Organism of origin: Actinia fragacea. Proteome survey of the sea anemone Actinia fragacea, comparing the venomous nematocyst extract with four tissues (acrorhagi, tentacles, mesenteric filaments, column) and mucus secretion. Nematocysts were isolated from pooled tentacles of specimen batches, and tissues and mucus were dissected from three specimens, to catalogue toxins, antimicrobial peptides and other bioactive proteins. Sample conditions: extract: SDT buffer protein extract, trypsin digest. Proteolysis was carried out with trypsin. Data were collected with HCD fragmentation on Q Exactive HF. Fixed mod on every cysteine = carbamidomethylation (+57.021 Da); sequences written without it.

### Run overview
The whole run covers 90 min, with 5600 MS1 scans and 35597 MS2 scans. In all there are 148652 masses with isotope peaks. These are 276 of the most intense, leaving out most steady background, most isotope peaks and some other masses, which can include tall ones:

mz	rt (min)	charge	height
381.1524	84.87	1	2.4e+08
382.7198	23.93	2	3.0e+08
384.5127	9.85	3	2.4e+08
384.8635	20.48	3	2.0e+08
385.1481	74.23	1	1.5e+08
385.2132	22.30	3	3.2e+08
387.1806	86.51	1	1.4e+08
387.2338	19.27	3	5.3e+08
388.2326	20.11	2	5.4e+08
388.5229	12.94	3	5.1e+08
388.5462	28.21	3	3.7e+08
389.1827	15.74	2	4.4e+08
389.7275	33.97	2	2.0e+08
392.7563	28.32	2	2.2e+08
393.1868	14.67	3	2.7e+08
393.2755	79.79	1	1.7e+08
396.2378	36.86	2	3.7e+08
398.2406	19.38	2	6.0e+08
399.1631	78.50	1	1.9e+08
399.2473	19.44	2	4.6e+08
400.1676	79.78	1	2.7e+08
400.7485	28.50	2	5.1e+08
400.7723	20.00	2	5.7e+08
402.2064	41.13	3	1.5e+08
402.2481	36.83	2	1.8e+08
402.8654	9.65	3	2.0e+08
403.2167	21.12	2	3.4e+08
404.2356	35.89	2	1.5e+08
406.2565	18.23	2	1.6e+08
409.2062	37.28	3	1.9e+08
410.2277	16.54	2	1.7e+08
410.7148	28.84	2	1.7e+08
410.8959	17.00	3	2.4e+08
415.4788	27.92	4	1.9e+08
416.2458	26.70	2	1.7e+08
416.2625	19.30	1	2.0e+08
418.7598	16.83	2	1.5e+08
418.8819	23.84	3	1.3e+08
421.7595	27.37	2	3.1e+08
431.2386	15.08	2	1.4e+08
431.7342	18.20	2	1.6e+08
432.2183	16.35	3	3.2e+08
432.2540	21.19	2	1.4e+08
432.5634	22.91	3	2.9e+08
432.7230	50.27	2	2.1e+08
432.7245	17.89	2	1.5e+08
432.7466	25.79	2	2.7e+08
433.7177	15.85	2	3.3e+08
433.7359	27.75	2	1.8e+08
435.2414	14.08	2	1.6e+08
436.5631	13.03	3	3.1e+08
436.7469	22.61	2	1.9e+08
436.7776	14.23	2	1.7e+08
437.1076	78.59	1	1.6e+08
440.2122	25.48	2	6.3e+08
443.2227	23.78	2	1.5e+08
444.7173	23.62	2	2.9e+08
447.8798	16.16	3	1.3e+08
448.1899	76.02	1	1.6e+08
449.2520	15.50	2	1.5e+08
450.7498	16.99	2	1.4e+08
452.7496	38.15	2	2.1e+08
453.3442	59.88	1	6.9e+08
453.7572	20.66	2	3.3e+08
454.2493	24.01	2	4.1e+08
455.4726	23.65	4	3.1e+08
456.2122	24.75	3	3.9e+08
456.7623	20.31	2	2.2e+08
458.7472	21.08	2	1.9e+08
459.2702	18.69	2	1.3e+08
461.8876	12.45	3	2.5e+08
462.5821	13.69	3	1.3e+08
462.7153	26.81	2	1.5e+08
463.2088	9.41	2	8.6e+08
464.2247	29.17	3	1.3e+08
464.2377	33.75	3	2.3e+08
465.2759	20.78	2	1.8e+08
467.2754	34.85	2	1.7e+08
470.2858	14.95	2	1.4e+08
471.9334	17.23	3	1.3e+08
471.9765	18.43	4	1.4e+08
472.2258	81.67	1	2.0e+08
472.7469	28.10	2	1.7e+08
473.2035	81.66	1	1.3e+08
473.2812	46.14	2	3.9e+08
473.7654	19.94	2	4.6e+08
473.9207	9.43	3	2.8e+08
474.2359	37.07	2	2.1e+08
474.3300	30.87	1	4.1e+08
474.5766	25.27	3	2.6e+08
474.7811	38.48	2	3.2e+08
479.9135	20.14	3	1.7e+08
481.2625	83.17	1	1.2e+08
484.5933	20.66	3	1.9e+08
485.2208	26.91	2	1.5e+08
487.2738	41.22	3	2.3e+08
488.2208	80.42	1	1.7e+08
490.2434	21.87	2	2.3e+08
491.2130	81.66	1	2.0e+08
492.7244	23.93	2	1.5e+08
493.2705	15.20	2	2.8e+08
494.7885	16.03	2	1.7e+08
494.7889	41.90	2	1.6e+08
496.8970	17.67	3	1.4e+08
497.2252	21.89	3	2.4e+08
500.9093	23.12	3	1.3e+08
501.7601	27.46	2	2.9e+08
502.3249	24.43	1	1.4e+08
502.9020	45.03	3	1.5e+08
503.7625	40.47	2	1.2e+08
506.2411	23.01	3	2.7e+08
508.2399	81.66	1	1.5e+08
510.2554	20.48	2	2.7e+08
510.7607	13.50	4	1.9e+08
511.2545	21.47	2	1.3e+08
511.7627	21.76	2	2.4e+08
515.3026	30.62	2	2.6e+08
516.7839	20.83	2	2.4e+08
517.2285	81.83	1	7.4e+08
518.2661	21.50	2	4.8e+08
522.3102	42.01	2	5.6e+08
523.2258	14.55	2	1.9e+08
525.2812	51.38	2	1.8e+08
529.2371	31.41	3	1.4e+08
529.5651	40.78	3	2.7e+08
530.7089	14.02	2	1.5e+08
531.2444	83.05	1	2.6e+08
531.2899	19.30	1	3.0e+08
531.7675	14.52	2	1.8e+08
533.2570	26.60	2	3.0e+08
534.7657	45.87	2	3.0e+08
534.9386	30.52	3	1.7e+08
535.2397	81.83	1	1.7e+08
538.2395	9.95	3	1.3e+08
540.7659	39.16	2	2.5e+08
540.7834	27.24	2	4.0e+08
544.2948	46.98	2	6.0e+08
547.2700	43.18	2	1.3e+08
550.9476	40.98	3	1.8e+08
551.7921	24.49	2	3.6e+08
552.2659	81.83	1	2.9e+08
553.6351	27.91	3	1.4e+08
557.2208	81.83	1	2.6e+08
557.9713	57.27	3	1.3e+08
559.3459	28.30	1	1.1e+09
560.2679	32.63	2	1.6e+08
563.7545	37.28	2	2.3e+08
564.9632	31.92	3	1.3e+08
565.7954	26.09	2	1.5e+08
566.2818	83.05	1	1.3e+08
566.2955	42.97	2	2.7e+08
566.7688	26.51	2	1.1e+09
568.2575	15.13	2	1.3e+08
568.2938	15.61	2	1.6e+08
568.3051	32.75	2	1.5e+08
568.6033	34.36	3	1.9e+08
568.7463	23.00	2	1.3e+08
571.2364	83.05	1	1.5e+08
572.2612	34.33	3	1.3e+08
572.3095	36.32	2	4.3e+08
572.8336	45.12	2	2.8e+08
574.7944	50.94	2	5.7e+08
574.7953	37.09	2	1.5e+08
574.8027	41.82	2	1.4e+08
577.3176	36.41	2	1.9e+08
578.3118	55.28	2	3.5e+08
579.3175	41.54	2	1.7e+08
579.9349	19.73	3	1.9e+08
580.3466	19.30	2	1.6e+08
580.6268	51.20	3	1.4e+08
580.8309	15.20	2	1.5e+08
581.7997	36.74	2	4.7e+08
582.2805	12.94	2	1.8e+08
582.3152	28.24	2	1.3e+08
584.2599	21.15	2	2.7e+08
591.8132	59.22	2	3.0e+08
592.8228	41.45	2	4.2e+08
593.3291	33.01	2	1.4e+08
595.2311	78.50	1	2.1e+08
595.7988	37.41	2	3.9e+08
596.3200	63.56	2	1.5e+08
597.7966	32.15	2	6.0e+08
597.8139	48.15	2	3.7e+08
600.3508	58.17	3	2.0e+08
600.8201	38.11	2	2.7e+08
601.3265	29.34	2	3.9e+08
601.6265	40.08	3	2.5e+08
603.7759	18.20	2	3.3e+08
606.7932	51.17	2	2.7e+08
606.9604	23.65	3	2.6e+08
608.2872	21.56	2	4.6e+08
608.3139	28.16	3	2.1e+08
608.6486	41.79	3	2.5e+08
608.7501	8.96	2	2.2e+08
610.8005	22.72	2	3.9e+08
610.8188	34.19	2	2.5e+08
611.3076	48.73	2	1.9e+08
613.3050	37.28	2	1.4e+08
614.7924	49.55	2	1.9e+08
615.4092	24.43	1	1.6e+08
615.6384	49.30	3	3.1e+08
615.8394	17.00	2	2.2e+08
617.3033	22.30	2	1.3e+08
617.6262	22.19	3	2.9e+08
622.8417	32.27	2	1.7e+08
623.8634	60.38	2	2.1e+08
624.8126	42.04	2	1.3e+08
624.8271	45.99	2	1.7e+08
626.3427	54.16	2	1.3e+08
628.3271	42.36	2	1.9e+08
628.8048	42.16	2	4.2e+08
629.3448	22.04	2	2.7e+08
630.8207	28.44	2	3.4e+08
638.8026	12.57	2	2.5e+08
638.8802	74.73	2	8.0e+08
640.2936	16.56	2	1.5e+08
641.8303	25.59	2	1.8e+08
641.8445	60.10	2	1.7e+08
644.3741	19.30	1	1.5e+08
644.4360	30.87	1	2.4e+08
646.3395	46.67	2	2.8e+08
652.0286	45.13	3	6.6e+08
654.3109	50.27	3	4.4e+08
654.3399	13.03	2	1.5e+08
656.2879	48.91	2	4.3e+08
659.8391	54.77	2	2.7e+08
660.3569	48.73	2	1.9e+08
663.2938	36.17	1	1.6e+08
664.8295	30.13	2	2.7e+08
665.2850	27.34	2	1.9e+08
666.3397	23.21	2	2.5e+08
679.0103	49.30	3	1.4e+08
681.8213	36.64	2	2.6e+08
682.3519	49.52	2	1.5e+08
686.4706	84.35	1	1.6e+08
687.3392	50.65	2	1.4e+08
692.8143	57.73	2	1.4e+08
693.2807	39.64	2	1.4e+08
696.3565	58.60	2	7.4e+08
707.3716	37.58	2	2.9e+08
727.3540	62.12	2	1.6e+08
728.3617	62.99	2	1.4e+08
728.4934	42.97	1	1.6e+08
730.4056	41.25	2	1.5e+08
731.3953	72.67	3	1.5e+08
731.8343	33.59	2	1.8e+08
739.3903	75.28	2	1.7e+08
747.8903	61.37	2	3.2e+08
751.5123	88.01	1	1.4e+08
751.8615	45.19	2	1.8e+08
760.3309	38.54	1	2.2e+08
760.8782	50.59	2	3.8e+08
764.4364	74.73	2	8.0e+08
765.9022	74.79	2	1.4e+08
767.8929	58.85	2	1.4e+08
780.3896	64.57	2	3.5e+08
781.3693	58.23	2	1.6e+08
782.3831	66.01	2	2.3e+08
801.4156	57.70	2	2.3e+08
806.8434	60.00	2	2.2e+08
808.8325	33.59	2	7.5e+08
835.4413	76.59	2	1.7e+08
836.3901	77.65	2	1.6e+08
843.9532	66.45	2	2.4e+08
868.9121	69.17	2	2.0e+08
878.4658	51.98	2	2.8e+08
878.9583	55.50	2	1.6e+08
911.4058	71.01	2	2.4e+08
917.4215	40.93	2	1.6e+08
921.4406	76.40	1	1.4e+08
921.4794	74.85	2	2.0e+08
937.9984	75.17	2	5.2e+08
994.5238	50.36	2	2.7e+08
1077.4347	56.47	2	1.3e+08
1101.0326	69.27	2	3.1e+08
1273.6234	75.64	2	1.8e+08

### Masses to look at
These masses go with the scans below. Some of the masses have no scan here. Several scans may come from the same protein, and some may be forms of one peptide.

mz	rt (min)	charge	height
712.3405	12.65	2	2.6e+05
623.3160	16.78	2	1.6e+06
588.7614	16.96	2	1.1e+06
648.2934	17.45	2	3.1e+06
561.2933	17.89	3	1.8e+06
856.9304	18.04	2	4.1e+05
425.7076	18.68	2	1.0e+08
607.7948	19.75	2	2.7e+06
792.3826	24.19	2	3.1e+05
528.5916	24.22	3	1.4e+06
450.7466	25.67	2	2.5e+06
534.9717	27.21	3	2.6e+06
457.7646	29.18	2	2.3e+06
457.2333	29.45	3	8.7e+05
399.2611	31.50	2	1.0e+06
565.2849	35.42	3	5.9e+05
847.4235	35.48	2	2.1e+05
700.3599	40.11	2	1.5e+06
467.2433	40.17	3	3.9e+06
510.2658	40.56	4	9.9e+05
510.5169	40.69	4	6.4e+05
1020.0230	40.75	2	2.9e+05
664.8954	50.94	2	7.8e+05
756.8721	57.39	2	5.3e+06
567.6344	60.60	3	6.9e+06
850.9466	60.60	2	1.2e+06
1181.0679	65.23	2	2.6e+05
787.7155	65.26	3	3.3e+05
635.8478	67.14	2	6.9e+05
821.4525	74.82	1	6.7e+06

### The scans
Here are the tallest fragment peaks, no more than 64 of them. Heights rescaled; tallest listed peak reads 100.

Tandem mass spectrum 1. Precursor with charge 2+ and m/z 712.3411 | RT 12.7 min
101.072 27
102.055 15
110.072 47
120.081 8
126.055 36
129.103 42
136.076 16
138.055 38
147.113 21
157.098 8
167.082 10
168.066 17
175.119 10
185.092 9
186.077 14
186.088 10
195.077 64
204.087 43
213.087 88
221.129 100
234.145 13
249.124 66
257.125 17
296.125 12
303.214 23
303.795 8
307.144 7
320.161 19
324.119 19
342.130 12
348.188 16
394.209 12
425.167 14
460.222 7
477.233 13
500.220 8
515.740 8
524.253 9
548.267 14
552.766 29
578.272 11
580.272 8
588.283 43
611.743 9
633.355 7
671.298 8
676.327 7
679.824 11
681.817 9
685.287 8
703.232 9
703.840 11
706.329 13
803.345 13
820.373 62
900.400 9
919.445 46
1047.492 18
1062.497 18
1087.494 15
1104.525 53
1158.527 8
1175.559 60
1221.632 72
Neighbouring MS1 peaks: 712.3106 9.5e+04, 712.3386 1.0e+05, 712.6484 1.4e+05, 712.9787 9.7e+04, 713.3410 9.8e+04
Peaks accounted for: 221.129 is a(2), 249.124 is b(2), 820.373 is y(6), 1175.559 is y(10), 1104.525 is y(9), 919.445 is y(7), 588.283 is y(10)++, 129.103 is y(1)-H2O, 552.766 is y(9)++, 101.072 is imm. Q, 303.214 is y(2), 147.113 is y(1), 320.161 is b(3), 1047.492 is y(8), 257.125 is internal-AGQ, 1087.494 is y(9)-NH3, 706.329 is y(5), 803.345 is y(6)-NH3, 578.272 is y(4), 186.088 is internal-GQ, 524.253 is y(8)++, 1158.527 is y(10)-NH3, 515.740 is y(8)-NH3++, 120.081 is imm. F, 460.222 is y(7)++
Candidate: TFAGQVNQCDRK (secure, 99%)

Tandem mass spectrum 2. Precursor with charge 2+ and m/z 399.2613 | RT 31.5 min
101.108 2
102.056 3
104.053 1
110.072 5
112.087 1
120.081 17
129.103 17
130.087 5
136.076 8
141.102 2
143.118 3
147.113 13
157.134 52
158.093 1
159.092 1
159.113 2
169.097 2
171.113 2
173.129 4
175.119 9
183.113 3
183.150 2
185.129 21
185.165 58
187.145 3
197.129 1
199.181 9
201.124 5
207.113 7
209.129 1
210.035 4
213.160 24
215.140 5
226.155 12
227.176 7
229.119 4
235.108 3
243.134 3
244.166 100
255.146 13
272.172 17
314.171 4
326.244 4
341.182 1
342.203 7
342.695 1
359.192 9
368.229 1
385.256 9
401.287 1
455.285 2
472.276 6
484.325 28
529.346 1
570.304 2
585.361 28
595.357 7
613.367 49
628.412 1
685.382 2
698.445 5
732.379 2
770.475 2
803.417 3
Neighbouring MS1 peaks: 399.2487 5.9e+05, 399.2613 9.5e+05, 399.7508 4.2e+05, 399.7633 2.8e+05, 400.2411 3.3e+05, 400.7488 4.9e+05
Peaks accounted for: 244.166 is y(2), 185.165 is a(2), 585.361 is y(5), 213.160 is b(2), 129.103 is y(1)-H2O, 147.113 is y(1), 226.155 is y(2)-H2O, 359.192 is y(3), 199.181 is internal-II-CO, 227.176 is internal-II, 342.203 is internal-IID, 472.276 is y(4), 201.124 is internal-ID-CO, 698.445 is y(6), 130.087 is y(1)-NH3, 229.119 is internal-ID, 326.244 is b(3), 101.108 is imm. K, 455.285 is internal-IIID, 341.182 is y(3)-H2O
Candidate: VIIIDPK (secure, 98%)

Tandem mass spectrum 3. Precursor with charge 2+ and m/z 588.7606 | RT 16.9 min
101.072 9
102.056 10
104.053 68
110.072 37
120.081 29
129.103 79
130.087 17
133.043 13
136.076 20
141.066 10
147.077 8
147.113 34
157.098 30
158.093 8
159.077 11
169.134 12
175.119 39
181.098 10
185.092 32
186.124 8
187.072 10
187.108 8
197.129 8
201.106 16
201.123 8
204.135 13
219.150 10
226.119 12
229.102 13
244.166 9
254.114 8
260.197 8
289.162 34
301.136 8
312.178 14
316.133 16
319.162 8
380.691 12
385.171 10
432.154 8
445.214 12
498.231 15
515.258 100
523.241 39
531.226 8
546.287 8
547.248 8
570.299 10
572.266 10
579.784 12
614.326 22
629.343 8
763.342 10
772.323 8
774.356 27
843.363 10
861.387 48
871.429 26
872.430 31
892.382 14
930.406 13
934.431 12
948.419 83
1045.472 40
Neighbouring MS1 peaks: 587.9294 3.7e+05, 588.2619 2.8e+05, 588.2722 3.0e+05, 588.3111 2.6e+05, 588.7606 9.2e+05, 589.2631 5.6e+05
Peaks accounted for: 515.258 is y(4), 948.419 is y(8), 104.053 is imm. M, 861.387 is y(7), 1045.472 is y(9), 523.241 is y(9)++, 175.119 is y(1), 289.162 is y(2), 185.092 is internal-PS, 157.098 is internal-PS-CO, 774.356 is y(6), 614.326 is y(5), 201.106 is a(2), 316.133 is b(3), 498.231 is y(4)-NH3, 229.102 is b(2), 930.406 is y(8)-H2O, 133.043 is imm. C(cam), 169.134 is internal-VP-CO, 102.056 is imm. E, 158.093 is y(1)-NH3, 531.226 is internal-PSSCV, 432.154 is internal-PSSC, 197.129 is internal-VP
Candidate: MPSSCVPENR (secure, 99%)

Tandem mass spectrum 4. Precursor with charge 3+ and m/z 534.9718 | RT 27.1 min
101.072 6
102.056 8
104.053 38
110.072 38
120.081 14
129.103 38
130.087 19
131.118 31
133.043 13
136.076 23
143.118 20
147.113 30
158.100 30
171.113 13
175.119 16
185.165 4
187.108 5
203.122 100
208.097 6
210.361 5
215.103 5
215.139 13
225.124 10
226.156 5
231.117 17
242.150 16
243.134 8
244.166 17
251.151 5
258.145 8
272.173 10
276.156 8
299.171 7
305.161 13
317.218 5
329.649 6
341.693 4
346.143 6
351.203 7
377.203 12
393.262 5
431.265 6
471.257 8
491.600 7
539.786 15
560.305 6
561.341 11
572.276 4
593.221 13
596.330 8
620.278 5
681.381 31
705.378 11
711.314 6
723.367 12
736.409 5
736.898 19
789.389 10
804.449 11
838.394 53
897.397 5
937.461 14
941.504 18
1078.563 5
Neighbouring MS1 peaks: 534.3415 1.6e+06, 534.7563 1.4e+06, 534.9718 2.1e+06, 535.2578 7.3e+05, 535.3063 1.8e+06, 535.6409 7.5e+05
Peaks accounted for: -
Candidate: no peptide assigned

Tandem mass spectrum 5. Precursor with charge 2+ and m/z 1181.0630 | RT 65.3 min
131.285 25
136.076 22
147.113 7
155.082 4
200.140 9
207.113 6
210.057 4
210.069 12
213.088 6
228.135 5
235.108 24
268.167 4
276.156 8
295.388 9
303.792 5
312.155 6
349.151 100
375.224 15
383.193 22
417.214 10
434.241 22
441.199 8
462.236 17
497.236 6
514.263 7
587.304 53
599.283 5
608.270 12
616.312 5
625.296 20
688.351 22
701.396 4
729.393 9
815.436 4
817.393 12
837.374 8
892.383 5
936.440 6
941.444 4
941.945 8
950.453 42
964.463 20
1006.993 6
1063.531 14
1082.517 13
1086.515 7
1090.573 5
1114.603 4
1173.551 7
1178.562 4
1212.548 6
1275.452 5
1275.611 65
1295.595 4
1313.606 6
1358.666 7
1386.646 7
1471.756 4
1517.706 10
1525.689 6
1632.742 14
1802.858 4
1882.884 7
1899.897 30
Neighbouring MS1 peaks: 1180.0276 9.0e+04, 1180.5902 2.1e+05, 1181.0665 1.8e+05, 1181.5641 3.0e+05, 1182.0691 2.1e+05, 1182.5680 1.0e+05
Peaks accounted for: 349.151 is b(3), 1275.611 is y(11), 587.304 is y(5), 950.453 is y(17)++, 1899.897 is y(17), 235.108 is b(2), 434.241 is a(4), 383.193 is internal-PGID, 688.351 is y(6), 136.076 is imm. Y, 625.296 is internal-PGIDNQ, 964.463 is y(8), 462.236 is b(4), 375.224 is y(3), 1632.742 is y(14), 1063.531 is y(9), 817.393 is y(7), 1517.706 is y(13), 200.140 is internal-NL-CO, 729.393 is b(7), 441.199 is internal-PDVE, 941.945 is y(17)-NH3++, 276.156 is y(2), 147.113 is y(1), 1086.515 is b(10), 1882.884 is y(17)-NH3, 1386.646 is y(12)-NH3, 497.236 is internal-PGIDN, 1006.993 is y(18)++, 312.155 is internal-PDV, 207.113 is a(2), 213.088 is internal-PD, 616.312 is b(6), 599.283 is b(6)-NH3, 228.135 is internal-NL, 941.444 is b(9)-NH3, 1802.858 is y(16), 1178.562 is y(10), 701.396 is a(7), 155.082 is internal-PG, 268.167 is internal-LPG
Candidate: YANLPGIDNQPDVFETPDVEK (probable, 90%)

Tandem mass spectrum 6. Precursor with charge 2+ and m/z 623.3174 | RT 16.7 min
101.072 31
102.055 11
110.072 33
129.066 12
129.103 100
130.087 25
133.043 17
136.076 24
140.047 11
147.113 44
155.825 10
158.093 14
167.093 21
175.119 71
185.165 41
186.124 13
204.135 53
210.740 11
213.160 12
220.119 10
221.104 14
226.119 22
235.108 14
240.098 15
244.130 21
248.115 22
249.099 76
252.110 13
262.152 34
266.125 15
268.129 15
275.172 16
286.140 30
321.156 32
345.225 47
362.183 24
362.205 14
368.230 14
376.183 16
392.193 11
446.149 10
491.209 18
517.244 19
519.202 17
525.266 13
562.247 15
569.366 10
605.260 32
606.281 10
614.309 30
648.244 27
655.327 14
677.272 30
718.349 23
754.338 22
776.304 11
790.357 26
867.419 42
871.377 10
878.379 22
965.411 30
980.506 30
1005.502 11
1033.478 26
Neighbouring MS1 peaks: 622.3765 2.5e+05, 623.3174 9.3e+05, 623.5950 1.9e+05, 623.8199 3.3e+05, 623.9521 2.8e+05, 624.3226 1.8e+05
Peaks accounted for: 129.103 is y(1)-H2O, 204.135 is y(2), 147.113 is y(1), 185.165 is a(2), 677.272 is y(7), 614.309 is precursor-H2O++, 1033.478 is y(10), 790.357 is y(8), 130.087 is y(1)-NH3, 517.244 is y(10)++, 491.209 is y(5), 376.183 is y(4), 562.247 is y(6), 186.124 is y(2)-H2O, 213.160 is b(2), 569.366 is b(5)
Candidate: LVDKIDAN[+0.9840]GDGK (probable, 90%)

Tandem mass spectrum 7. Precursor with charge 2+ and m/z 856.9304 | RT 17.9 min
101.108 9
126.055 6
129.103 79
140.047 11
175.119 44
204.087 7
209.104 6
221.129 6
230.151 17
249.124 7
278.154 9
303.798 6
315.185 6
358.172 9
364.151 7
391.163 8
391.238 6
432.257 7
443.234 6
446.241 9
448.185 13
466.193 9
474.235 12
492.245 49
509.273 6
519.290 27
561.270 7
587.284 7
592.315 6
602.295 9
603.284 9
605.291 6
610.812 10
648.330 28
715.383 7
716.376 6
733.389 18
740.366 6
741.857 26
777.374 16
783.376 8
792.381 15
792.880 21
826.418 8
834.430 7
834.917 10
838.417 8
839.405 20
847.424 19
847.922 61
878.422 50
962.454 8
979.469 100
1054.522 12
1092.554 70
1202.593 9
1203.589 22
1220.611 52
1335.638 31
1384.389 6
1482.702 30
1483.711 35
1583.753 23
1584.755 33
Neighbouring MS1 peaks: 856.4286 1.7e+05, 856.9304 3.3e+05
Peaks accounted for: 979.469 is y(8), 1092.554 is y(9), 847.922 is precursor-NH3++, 1220.611 is y(10), 878.422 is y(7), 492.245 is b(4), 175.119 is y(1), 1483.711 is y(12) 13C, 1584.755 is y(13) 13C, 1335.638 is y(11), 1482.702 is y(12), 648.330 is y(5), 519.290 is y(4), 741.857 is y(12)++, 1583.753 is y(13), 1203.589 is y(10)-NH3, 792.880 is y(13)++ 13C, 847.424 is precursor-H2O++, 733.389 is b(6), 230.151 is b(2), 777.374 is y(6), 792.381 is y(13)++, 474.235 is b(4)-H2O, 610.812 is y(10)++, 101.108 is a(1), 1202.593 is y(10)-H2O, 602.295 is b(5)-H2O, 783.376 is y(13)-H2O++, 391.163 is internal-FDQ, 432.257 is y(3), 715.383 is b(6)-H2O, 249.124 is internal-TF, 834.430 is b(7), 364.151 is internal-TFD, 221.129 is internal-TF-CO
Candidate: KTFDQLTTEESKER at M+1 (secure, 99%)

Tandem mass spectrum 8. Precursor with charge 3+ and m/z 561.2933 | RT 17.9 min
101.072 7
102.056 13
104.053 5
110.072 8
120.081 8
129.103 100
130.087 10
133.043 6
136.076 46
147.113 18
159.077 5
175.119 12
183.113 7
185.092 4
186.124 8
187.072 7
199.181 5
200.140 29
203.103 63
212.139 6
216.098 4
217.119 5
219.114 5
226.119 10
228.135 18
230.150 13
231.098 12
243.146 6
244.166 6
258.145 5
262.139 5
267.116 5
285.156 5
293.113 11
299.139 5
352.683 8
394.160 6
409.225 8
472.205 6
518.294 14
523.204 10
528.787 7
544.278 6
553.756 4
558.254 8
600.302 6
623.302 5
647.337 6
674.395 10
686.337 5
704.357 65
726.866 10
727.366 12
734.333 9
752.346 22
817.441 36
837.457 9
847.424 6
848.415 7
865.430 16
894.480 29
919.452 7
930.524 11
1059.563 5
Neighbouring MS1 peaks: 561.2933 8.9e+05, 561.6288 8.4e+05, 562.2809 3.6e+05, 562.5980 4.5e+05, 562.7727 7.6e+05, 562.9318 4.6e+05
Peaks accounted for: 129.103 is y(1)-H2O, 704.357 is y(6), 136.076 is imm. Y, 817.441 is y(7), 752.346 is b(6), 147.113 is y(1), 865.430 is b(7), 518.294 is y(4), 102.056 is imm. E, 230.150 is b(2), 727.366 is y(12)++ 13C, 930.524 is y(8), 726.866 is y(12)++, 523.204 is internal-TEYE, 130.087 is y(1)-NH3, 734.333 is b(6)-H2O, 409.225 is y(7)++, 352.683 is y(6)++, 394.160 is internal-TEY, 212.139 is b(2)-H2O, 647.337 is y(5), 847.424 is b(7)-H2O, 623.302 is b(5), 1059.563 is y(9), 258.145 is y(2)-H2O
Candidate: TKTEYEILGENKEK (secure, 99%)

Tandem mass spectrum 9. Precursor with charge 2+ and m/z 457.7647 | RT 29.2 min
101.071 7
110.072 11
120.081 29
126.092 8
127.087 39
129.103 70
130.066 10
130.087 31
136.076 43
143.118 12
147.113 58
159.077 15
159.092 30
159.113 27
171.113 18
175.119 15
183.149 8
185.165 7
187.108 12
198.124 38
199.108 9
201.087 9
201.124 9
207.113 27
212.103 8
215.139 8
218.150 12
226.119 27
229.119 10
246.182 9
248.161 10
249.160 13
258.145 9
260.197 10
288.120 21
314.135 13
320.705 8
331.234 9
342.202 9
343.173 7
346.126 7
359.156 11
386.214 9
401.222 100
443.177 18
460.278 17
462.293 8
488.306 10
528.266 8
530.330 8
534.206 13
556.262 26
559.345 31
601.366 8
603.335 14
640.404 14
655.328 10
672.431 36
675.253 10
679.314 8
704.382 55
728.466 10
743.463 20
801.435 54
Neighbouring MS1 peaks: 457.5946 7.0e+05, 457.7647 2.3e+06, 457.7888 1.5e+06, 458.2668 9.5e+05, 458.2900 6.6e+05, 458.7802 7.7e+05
Peaks accounted for: 401.222 is y(7)++, 129.103 is y(1)-H2O, 147.113 is y(1), 704.382 is y(6), 801.435 is y(7), 130.087 is y(1)-NH3, 556.262 is b(5), 443.177 is internal-PTDE, 603.335 is y(5), 314.135 is internal-PTD, 488.306 is y(4), 655.328 is internal-PTDELV, 246.182 is y(2), 342.202 is internal-ELV, 183.149 is a(2), 528.266 is a(5), 346.126 is internal-TDE
Candidate: IPTDELVK (secure, 99%)

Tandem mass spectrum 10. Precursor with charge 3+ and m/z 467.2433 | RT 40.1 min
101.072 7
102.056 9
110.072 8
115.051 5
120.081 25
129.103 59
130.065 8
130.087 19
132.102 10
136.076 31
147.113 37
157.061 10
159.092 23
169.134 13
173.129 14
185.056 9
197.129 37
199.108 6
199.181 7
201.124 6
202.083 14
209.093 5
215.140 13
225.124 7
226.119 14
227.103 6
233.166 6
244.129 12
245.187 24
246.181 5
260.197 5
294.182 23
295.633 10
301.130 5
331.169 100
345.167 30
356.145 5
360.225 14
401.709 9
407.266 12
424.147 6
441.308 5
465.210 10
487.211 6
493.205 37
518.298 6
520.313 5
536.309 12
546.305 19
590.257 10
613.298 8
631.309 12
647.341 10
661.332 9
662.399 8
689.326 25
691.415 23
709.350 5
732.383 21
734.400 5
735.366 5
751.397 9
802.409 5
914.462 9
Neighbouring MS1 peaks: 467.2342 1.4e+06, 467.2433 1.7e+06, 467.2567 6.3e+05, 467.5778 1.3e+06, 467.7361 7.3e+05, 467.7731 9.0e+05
Peaks accounted for: 129.103 is y(1)-H2O, 147.113 is y(1), 136.076 is imm. Y, 120.081 is imm. F, 294.182 is y(2), 130.087 is y(1)-NH3, 215.140 is a(2), 536.309 is y(4), 631.309 is b(5)-H2O, 407.266 is y(3), 647.341 is y(5)-NH3, 914.462 is y(7), 102.056 is a(1), 751.397 is y(6), 225.124 is b(2)-H2O, 101.072 is imm. Q, 518.298 is y(4)-H2O
Candidate: ELDKYSQELFK (secure, 99%)

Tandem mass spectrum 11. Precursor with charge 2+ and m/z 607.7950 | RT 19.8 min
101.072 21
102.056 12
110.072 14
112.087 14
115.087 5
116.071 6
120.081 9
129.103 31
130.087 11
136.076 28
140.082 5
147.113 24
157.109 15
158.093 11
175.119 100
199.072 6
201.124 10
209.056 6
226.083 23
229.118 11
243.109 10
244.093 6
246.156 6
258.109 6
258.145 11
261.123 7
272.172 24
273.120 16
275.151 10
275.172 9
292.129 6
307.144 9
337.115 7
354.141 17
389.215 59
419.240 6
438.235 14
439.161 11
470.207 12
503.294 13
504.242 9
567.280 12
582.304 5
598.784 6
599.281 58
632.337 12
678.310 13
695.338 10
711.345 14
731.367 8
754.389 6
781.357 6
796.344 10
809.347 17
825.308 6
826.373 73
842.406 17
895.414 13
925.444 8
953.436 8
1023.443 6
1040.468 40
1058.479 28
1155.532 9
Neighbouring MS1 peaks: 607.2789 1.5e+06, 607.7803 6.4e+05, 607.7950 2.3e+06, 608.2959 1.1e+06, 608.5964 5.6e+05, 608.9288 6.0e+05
Peaks accounted for: 175.119 is y(1), 826.373 is b(6), 389.215 is y(3), 599.281 is precursor-NH3++, 1040.468 is b(8), 1058.479 is y(8), 136.076 is imm. Y, 809.347 is b(6)-NH3, 273.120 is y(2)-NH3, 157.109 is y(1)-H2O, 112.087 is imm. R-NH3, 711.345 is b(5), 895.414 is y(7), 102.056 is imm. E, 158.093 is y(1)-NH3, 796.344 is y(6), 504.242 is y(4), 925.444 is b(7), 1023.443 is b(8)-NH3, 598.784 is precursor-H2O++, 419.240 is b(3), 582.304 is b(4)
Candidate: RYVYEDVDR (secure, 99%)

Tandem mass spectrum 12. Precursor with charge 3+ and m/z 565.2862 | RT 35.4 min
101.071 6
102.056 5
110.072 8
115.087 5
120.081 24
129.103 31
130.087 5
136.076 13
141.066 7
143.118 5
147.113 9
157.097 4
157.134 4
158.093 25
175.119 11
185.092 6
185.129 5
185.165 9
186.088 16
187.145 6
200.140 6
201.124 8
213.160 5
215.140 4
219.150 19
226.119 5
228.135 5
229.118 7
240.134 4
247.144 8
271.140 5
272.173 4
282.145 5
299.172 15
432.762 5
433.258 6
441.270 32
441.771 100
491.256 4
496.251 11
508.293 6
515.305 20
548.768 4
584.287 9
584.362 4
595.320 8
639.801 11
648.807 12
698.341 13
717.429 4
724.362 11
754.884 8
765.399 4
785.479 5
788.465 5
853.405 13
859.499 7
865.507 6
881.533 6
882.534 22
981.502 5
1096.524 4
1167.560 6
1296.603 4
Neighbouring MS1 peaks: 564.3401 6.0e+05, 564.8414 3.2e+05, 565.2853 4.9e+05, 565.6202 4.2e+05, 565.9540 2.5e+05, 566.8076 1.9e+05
Peaks accounted for: 158.093 is a(2), 120.081 is imm. F, 186.088 is b(2), 299.172 is b(3), 698.341 is y(12)++, 853.405 is y(7), 648.807 is y(11)++, 175.119 is y(1), 496.251 is y(4), 639.801 is y(11)-H2O++, 724.362 is y(6), 584.287 is y(10)++, 754.884 is y(13)++, 595.320 is y(5), 1167.560 is y(10), 102.056 is imm. E, 981.502 is y(8), 282.145 is b(3)-NH3, 1096.524 is y(9), 491.256 is y(8)++, 1296.603 is y(11), 548.768 is y(9)++
Candidate: NALVEADKEEVSSFR (secure, 99%)

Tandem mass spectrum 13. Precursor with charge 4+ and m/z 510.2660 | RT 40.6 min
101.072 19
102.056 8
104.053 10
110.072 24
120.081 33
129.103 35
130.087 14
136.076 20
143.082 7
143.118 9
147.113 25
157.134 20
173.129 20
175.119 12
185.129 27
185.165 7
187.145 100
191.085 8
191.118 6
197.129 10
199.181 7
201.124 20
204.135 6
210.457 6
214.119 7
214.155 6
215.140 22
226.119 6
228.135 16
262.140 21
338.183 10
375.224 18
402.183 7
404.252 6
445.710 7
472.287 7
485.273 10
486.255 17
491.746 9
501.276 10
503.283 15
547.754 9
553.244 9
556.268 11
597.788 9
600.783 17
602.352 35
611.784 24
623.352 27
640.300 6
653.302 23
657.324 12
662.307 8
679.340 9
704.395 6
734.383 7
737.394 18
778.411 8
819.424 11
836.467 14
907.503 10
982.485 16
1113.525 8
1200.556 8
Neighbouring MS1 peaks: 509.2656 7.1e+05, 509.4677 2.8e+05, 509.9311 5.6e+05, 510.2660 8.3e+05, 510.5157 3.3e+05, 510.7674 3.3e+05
Peaks accounted for: 129.103 is y(1)-H2O, 602.352 is y(5), 120.081 is imm. F, 147.113 is y(1), 110.072 is imm. H, 611.784 is b(11)++, 653.302 is b(12)-H2O++, 262.140 is y(2), 201.124 is b(2), 173.129 is a(2), 101.072 is imm. Q, 375.224 is y(3), 486.255 is y(4)-NH3, 503.283 is y(4), 130.087 is y(1)-NH3, 338.183 is b(3), 485.273 is y(4)-H2O, 547.754 is b(10)++, 102.056 is imm. E, 662.307 is b(12)++, 445.710 is b(8)++
Candidate: SLHEQASHFGQTLVQLDK (secure, 99%)

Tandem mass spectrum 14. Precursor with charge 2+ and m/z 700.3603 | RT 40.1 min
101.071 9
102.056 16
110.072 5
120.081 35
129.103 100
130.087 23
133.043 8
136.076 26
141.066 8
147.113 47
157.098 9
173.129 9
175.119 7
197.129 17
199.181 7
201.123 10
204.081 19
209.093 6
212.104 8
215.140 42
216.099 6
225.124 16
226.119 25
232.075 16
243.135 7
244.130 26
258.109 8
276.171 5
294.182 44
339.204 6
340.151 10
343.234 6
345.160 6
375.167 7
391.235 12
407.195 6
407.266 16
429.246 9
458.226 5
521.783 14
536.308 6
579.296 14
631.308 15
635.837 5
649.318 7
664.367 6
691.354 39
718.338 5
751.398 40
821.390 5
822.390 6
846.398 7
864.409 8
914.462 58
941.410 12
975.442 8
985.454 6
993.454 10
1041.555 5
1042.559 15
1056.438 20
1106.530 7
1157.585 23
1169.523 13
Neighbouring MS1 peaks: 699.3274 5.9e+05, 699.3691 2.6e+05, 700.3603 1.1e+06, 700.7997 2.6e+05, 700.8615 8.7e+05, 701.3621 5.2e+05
The same neutral mass as scan 10, in a different charge state and at about the same time. The peaks in common include scan 10's y(1), y(2), y(3), y(4), y(6) and y(7).
Peaks accounted for: 129.103 is y(1)-H2O, 914.462 is y(7), 147.113 is y(1), 294.182 is y(2), 215.140 is a(2), 751.398 is y(6), 691.354 is precursor-H2O++, 120.081 is imm. F, 244.130 is internal-DK, 136.076 is imm. Y, 1157.585 is y(9), 130.087 is y(1)-NH3, 102.056 is a(1), 407.266 is y(3), 225.124 is b(2)-H2O, 1042.559 is y(8), 631.308 is b(5)-H2O, 579.296 is y(9)++, 521.783 is y(8)++, 340.151 is b(3)-H2O, 993.454 is b(8), 101.071 is imm. Q, 258.109 is internal-QE, 975.442 is b(8)-H2O, 864.409 is b(7), 243.135 is b(2), 649.318 is b(5), 846.398 is b(7)-H2O, 1106.530 is b(9), 407.195 is internal-DKY, 216.099 is internal-SQ, 536.308 is y(4), 664.367 is y(5), 718.338 is b(6)-H2O, 635.837 is y(10)++, 276.171 is y(2)-H2O, 458.226 is internal-SQEL
Candidate: ELDKYSQELFK (secure, 99%)

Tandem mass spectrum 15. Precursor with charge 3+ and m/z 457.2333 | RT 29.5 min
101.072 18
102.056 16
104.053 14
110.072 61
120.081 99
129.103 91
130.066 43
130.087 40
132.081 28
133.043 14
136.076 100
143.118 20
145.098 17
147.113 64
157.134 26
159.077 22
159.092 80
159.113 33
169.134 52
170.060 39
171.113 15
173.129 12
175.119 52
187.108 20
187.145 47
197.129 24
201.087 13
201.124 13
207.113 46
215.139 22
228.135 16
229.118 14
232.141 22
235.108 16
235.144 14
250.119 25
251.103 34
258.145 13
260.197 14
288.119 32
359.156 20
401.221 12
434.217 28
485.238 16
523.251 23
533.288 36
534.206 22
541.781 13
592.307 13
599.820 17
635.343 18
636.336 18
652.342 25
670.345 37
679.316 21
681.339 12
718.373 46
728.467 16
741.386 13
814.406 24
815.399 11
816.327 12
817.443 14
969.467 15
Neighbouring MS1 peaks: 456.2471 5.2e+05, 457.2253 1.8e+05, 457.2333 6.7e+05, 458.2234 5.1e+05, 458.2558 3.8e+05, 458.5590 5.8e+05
Peaks accounted for: 159.092 is imm. W, 110.072 is imm. H, 175.119 is y(1), 670.345 is y(5), 533.288 is y(4), 434.217 is y(3), 485.238 is y(8)++, 969.467 is y(8), 133.043 is imm. C(cam), 541.781 is y(9)++, 592.307 is y(10)++, 741.386 is y(6), 401.221 is b(3)
Candidate: WTLNNAHVVCR (secure, 99%)

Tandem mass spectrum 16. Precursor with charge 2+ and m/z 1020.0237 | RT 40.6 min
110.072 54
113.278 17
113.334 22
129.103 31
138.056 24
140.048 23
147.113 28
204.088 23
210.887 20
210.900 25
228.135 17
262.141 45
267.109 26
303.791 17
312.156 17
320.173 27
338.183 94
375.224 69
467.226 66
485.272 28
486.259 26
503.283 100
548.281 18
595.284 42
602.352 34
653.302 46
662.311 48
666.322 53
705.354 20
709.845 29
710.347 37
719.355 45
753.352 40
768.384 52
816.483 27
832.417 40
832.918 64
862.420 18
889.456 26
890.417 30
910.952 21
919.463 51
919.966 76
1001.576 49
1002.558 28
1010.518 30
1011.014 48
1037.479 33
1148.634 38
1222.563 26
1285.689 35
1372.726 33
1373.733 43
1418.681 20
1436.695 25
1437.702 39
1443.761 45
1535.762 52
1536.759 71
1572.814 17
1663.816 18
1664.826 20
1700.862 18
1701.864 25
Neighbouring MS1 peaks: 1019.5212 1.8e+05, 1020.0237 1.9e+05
Peaks accounted for: 503.283 is y(4), 338.183 is b(3), 919.966 is y(16)++ 13C, 1536.759 is b(14) 13C, 375.224 is y(3), 467.226 is b(4), 832.918 is b(15)++ 13C, 110.072 is imm. H, 666.322 is b(6), 1535.762 is b(14), 768.384 is b(14)++, 919.463 is y(16)++, 662.311 is b(12)++, 1011.014 is precursor-NH3++, 653.302 is b(12)-H2O++, 1443.761 is y(13), 262.141 is y(2), 1373.733 is y(12) 13C, 595.284 is b(5), 832.417 is b(15)++, 753.352 is b(7), 1437.702 is b(13) 13C, 1148.634 is y(10), 710.347 is b(13)-H2O++ 13C, 1285.689 is y(11), 602.352 is y(5), 1037.479 is b(9), 1372.726 is y(12), 129.103 is y(1)-H2O, 890.417 is b(8), 1010.518 is precursor-H2O++, 709.845 is b(13)-H2O++, 147.113 is y(1), 485.272 is y(4)-H2O, 320.173 is b(3)-H2O, 816.483 is y(7), 486.259 is y(4)-NH3, 1222.563 is b(11), 267.109 is internal-HE, 1436.695 is b(13), 1701.864 is y(15) 13C, 910.952 is y(16)-NH3++, 1664.826 is b(15) 13C, 1418.681 is b(13)-H2O, 862.420 is a(8), 1700.862 is y(15), 1663.816 is b(15), 228.135 is internal-VQ
Candidate: SLHEQASHFGQTLVQLDK at M+1 (secure, 99%)

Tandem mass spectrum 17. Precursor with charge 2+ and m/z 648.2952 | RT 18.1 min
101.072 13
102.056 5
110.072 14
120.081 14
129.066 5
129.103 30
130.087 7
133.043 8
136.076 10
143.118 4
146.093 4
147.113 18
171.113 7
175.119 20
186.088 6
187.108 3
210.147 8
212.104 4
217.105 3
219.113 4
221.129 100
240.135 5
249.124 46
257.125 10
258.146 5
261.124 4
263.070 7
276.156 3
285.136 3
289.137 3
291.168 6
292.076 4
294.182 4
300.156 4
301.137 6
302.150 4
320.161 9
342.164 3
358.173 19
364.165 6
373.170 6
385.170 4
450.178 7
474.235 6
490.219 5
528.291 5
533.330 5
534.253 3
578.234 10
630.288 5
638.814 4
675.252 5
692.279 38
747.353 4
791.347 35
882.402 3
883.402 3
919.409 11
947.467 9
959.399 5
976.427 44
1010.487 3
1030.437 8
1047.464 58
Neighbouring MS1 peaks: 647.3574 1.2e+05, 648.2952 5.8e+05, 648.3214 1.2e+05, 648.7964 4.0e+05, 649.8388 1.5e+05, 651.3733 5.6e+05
Relative to scan 1, this peptide measures about 128.09 Da lighter. The peaks in common include scan 1's b(2) and b(3). Moved by the same mass: scan 1's y(2) to 175.119 (y(1) here), y(4) to 450.178 (y(3) here), y(5) to 578.234 (y(4) here), y(6) to 692.279 (y(5) here), y(7) to 791.347 (y(6) here).
Peaks accounted for: 221.129 is a(2), 1047.464 is y(9), 249.124 is b(2), 976.427 is y(8), 692.279 is y(5), 791.347 is y(6), 175.119 is y(1), 120.081 is imm. F, 101.072 is imm. Q, 919.409 is y(7), 578.234 is y(4), 257.125 is internal-AGQ, 320.161 is b(3), 1030.437 is y(9)-NH3, 133.043 is imm. C(cam), 450.178 is y(3), 186.088 is internal-GQ, 129.066 is internal-AG, 959.399 is y(8)-NH3, 675.252 is y(5)-NH3, 219.113 is internal-FA, 302.150 is b(3)-H2O
Candidate: TFAGQVNQCDR (secure, 99%)

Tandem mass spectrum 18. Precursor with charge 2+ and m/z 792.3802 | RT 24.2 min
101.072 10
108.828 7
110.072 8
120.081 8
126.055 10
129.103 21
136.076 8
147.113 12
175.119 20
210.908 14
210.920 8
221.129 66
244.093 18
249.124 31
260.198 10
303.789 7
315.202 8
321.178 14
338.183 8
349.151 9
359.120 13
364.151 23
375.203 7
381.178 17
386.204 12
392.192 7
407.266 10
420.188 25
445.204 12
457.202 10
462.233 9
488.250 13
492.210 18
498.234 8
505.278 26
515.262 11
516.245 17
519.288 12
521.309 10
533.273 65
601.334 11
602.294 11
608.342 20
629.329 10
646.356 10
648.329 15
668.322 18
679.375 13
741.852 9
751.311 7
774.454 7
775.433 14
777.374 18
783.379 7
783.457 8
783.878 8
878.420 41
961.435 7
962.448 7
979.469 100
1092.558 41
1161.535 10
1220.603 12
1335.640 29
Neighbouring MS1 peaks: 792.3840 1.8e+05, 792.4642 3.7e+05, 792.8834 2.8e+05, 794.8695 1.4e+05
Peaks accounted for: 979.469 is y(8), 221.129 is a(2), 878.420 is y(7), 1092.558 is y(9), 249.124 is b(2), 1335.640 is y(11), 364.151 is b(3), 175.119 is y(1), 777.374 is y(6), 492.210 is b(4), 244.093 is internal-DQ, 668.322 is y(11)++, 648.329 is y(5), 1220.603 is y(10), 519.288 is y(4), 602.294 is y(10)-NH3++, 101.072 is imm. Q, 741.852 is y(12)++, 120.081 is imm. F, 783.878 is precursor-H2O++ 13C, 783.379 is precursor-H2O++, 962.448 is y(8)-NH3
Candidate: TFDQLTTEESKER (secure, 99%)

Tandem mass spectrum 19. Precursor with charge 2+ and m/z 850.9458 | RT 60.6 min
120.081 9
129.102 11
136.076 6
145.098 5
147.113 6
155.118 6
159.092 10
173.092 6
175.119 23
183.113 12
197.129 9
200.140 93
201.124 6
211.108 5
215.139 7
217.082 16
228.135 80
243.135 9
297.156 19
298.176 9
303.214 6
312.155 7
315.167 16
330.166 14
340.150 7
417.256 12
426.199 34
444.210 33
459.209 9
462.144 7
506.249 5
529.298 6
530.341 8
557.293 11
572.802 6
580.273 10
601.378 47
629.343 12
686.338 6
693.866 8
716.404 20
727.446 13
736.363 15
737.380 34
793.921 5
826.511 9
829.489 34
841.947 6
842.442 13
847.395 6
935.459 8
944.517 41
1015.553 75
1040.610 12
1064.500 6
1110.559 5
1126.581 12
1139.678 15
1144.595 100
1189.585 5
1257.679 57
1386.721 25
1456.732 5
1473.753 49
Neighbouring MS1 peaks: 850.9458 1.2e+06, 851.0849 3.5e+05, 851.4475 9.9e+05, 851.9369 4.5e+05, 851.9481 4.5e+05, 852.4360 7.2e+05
Peaks accounted for: 175.119 is y(1), 1139.678 is y(10), 727.446 is y(6), 1040.610 is y(9), 159.092 is imm. W, 826.511 is y(7), 462.144 is b(3), 303.214 is y(2)
Candidate: WDCVVDVVPDVIKR at M+1 (probable, 85%)

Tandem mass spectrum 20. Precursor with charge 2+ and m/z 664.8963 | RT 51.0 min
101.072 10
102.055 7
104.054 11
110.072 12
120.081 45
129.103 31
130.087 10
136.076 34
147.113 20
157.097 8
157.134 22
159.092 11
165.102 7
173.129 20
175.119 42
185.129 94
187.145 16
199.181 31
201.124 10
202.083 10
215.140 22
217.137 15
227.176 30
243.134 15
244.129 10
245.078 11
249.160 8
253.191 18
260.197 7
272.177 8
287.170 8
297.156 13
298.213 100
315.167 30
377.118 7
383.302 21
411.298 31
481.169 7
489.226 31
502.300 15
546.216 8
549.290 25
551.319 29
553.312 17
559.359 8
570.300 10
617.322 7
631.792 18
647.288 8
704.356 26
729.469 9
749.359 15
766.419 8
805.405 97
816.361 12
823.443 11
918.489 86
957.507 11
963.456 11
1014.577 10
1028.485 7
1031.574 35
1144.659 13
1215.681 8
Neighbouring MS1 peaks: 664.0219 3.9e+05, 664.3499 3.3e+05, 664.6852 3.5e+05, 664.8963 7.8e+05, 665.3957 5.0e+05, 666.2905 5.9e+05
Peaks accounted for: 298.213 is b(3), 805.405 is y(7), 185.129 is b(2), 918.489 is y(8), 1031.574 is y(9), 411.298 is b(4), 129.103 is y(1)-H2O, 199.181 is internal-LL-CO, 227.176 is internal-LL, 704.356 is y(6), 215.140 is internal-IT, 157.134 is a(2), 383.302 is a(4), 147.113 is y(1), 187.145 is internal-IT-CO, 502.300 is y(4), 1144.659 is y(10), 101.072 is imm. Q, 130.087 is y(1)-NH3, 1215.681 is y(11), 260.197 is y(2), 617.322 is y(5)
Candidate: IALLITSDNQIK (secure, 99%)

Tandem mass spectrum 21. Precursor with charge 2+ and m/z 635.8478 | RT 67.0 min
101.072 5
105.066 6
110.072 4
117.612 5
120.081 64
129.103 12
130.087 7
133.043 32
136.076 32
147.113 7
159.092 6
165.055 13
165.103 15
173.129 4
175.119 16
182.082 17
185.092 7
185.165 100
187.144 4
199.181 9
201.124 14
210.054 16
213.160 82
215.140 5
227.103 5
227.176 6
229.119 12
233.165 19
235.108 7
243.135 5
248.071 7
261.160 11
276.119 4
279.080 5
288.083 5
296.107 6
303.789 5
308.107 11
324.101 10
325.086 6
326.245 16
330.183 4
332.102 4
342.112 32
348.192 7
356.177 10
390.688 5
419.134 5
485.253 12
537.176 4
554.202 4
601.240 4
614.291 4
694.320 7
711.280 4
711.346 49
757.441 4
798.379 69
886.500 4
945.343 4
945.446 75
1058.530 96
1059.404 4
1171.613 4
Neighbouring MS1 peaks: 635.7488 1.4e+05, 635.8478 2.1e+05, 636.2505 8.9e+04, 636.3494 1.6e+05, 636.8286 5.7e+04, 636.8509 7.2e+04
Peaks accounted for: 185.165 is a(2), 1058.530 is y(8), 213.160 is b(2), 945.446 is y(7), 798.379 is y(6), 120.081 is imm. F, 711.346 is y(5), 136.076 is imm. Y, 233.165 is internal-LF-CO, 326.245 is b(3), 175.119 is y(1), 485.253 is y(3), 261.160 is internal-LF, 356.177 is y(5)++, 199.181 is internal-IL-CO, 185.092 is internal-SP, 235.108 is internal-FS, 348.192 is internal-LFS, 694.320 is y(5)-NH3, 227.176 is internal-IL, 390.688 is y(6)-H2O++, 227.103 is internal-PE, 1171.613 is y(9), 614.291 is y(4), 330.183 is internal-LFS-H2O
Candidate: VILFSPEYFR (secure, 99%)

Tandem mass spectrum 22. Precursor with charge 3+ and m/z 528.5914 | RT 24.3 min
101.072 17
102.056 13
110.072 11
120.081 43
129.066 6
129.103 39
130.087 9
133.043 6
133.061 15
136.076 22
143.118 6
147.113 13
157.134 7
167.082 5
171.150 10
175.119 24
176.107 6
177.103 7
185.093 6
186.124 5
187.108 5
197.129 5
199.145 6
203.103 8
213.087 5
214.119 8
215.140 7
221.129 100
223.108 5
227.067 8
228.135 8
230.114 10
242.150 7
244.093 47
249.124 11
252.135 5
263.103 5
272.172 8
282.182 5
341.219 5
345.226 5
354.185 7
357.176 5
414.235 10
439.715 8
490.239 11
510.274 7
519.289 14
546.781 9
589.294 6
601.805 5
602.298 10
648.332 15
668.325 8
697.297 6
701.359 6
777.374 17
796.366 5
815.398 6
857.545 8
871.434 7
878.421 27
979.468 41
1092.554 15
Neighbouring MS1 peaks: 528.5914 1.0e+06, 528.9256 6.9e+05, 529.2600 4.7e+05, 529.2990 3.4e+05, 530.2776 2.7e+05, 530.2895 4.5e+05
The same neutral mass as scan 18, in a different charge state and at about the same time. Shared peaks include scan 18's y(1), y(4), y(5), y(6), y(7), y(8), y(9) and y(11)++.
Peaks accounted for: 221.129 is a(2), 244.093 is internal-DQ, 120.081 is imm. F, 979.468 is y(8), 878.421 is y(7), 175.119 is y(1), 777.374 is y(6), 101.072 is imm. Q, 1092.554 is y(9), 648.332 is y(5), 519.289 is y(4), 102.056 is imm. E, 249.124 is b(2), 490.239 is y(8)++, 602.298 is y(10)-NH3++, 546.781 is y(9)++, 439.715 is y(7)++, 668.325 is y(11)++, 203.103 is internal-TT, 242.150 is internal-QL, 215.140 is internal-LT, 185.093 is internal-TT-H2O, 197.129 is internal-LT-H2O, 357.176 is internal-DQL, 263.103 is internal-FD, 601.805 is y(10)-H2O++
Candidate: TFDQLTTEESKER (secure, 99%)

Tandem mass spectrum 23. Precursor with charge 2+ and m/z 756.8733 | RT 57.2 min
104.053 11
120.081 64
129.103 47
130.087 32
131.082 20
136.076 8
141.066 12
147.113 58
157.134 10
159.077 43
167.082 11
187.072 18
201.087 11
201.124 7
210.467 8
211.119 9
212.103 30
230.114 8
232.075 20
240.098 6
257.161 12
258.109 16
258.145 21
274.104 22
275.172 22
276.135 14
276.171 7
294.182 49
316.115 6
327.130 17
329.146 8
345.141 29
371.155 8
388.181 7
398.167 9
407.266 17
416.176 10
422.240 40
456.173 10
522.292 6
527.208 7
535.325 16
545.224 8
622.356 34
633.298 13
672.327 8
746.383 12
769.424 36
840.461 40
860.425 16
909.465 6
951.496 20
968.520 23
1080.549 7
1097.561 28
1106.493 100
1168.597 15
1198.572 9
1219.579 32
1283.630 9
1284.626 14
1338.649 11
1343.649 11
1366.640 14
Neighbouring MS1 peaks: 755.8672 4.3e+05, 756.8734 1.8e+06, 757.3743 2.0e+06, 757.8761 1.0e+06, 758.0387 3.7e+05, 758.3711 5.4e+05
Peaks accounted for: 120.081 is imm. F, 147.113 is y(1), 129.103 is y(1)-H2O, 159.077 is b(2), 422.240 is y(3), 840.461 is y(7), 769.424 is y(6), 622.356 is y(5), 130.087 is y(1)-NH3, 212.103 is b(3)-H2O, 345.141 is b(4), 1097.561 is y(9), 968.520 is y(8), 274.104 is internal-SAD, 275.172 is y(2), 258.145 is y(2)-NH3, 951.496 is y(8)-NH3, 131.082 is a(2), 187.072 is internal-AD, 327.130 is b(4)-H2O, 535.325 is y(4), 258.109 is internal-EQ, 1168.597 is y(10), 1366.640 is b(13), 276.135 is internal-FQ, 1284.626 is y(11) 13C, 257.161 is y(2)-H2O, 141.066 is b(2)-H2O, 201.087 is internal-AE, 416.176 is b(5), 398.167 is b(5)-H2O, 1283.630 is y(11), 545.224 is b(6), 230.114 is b(3), 329.146 is internal-AEQ, 527.208 is b(6)-H2O, 201.124 is internal-SL, 388.181 is a(5), 240.098 is internal-EQ-H2O, 316.115 is internal-DAE
Candidate: ASADAEQAFSLFQK (secure, 99%)

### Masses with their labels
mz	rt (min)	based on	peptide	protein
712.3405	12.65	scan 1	TFAGQVNQCDRK	Uncharacterized protein LOC116287234 (A0A6P8H2T2)
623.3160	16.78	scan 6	LVDKIDAN[+0.9840]GDGK	Reticulocalbin-3 (A0A6P8HWS6)
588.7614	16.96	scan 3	MPSSCVPENR	Uncharacterized protein LOC116287234 (A0A6P8H2T2)
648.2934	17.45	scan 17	TFAGQVNQCDR	Uncharacterized protein LOC116287234 (A0A6P8H2T2)
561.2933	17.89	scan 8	TKTEYEILGENKEK	Dynactin subunit 2-B-like (A0A6P8IH23)
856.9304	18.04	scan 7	KTFDQLTTEESKER at M+1	Reticulocalbin-3 (A0A6P8HWS6)
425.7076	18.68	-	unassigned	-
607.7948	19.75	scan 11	RYVYEDVDR	Reticulocalbin-3 (A0A6P8HWS6)
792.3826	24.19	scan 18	TFDQLTTEESKER	Reticulocalbin-3 (A0A6P8HWS6)
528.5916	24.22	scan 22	TFDQLTTEESKER	Reticulocalbin-3 (A0A6P8HWS6)
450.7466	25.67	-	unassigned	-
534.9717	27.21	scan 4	unassigned	-
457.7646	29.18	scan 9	IPTDELVK	Reticulocalbin-3 (A0A6P8HWS6)
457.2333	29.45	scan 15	WTLNNAHVVCR	Uncharacterized protein LOC116287234 (A0A6P8H2T2)
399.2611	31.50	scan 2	VIIIDPK	Uncharacterized protein LOC116287234 (A0A6P8H2T2)
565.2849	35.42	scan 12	NALVEADKEEVSSFR	Uncharacterized protein LOC116301202 (A0A6P8IGY1)
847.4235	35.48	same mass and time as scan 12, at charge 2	NALVEADKEEVSSFR	Uncharacterized protein LOC116301202 (A0A6P8IGY1)
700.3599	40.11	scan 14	ELDKYSQELFK	Cdc42-interacting protein 4 homolog (A0A6P8IB18)
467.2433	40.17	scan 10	ELDKYSQELFK	Cdc42-interacting protein 4 homolog (A0A6P8IB18)
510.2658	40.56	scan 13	SLHEQASHFGQTLVQLDK	Dynactin subunit 2-B-like (A0A6P8IH23)
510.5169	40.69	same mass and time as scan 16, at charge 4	SLHEQASHFGQTLVQLDK at M+1	Dynactin subunit 2-B-like (A0A6P8IH23)
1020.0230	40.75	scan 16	SLHEQASHFGQTLVQLDK at M+1	Dynactin subunit 2-B-like (A0A6P8IH23)
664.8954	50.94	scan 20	IALLITSDNQIK	Uncharacterized protein LOC116301202 (A0A6P8IGY1)
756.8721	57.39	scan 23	ASADAEQAFSLFQK	Cdc42-interacting protein 4 homolog (A0A6P8IB18)
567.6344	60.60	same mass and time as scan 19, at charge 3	WDCVVDVVPDVIKR at M+1	Dynactin subunit 2-B-like (A0A6P8IH23)
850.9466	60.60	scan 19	WDCVVDVVPDVIKR at M+1	Dynactin subunit 2-B-like (A0A6P8IH23)
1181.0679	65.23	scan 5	YANLPGIDNQPDVFETPDVEK	Dynactin subunit 2-B-like (A0A6P8IH23)
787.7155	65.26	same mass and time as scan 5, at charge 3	YANLPGIDNQPDVFETPDVEK	Dynactin subunit 2-B-like (A0A6P8IH23)
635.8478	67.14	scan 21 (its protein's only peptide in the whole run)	VILFSPEYFR	Hypoxia-inducible factor 1-alpha inhibitor-like isoform X1 (A0A6P8I2D2) (rests on one peptide)
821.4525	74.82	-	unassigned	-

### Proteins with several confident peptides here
- Scans 1, 2, 3, 15 and 17: 5 peptides of Uncharacterized protein LOC116287234 (LOC116287234, A0A6P8H2T2, Actinia tenebrosa). These scans cover residues 712-723, 742-751, 1495-1505 and 1916-1922 of its 2039 residues.
- Scans 5, 8, 13, 16 and 19: 4 peptides of Dynactin subunit 2-B-like (LOC116301145, A0A6P8IH23, Actinia tenebrosa). These scans cover residues 7-27, 84-97, 318-331 and 337-354 of its 405 residues.
- Scans 6, 7, 9, 11, 18 and 22: 5 peptides of Reticulocalbin-3 (LOC116296008, A0A6P8HWS6, Actinia tenebrosa). These scans cover residues 62-75, 79-90, 106-114 and 127-134 of its 337 residues.
- Scans 10, 14 and 23: 2 peptides of Cdc42-interacting protein 4 homolog (LOC116298273, A0A6P8IB18, Actinia tenebrosa). These scans cover residues 142-155 and 386-396 of its 514 residues.
- Scans 12 and 20: 2 peptides of Uncharacterized protein LOC116301202 (LOC116301202, A0A6P8IGY1, Actinia tenebrosa). These scans cover residues 98-109 and 298-312 of its 431 residues.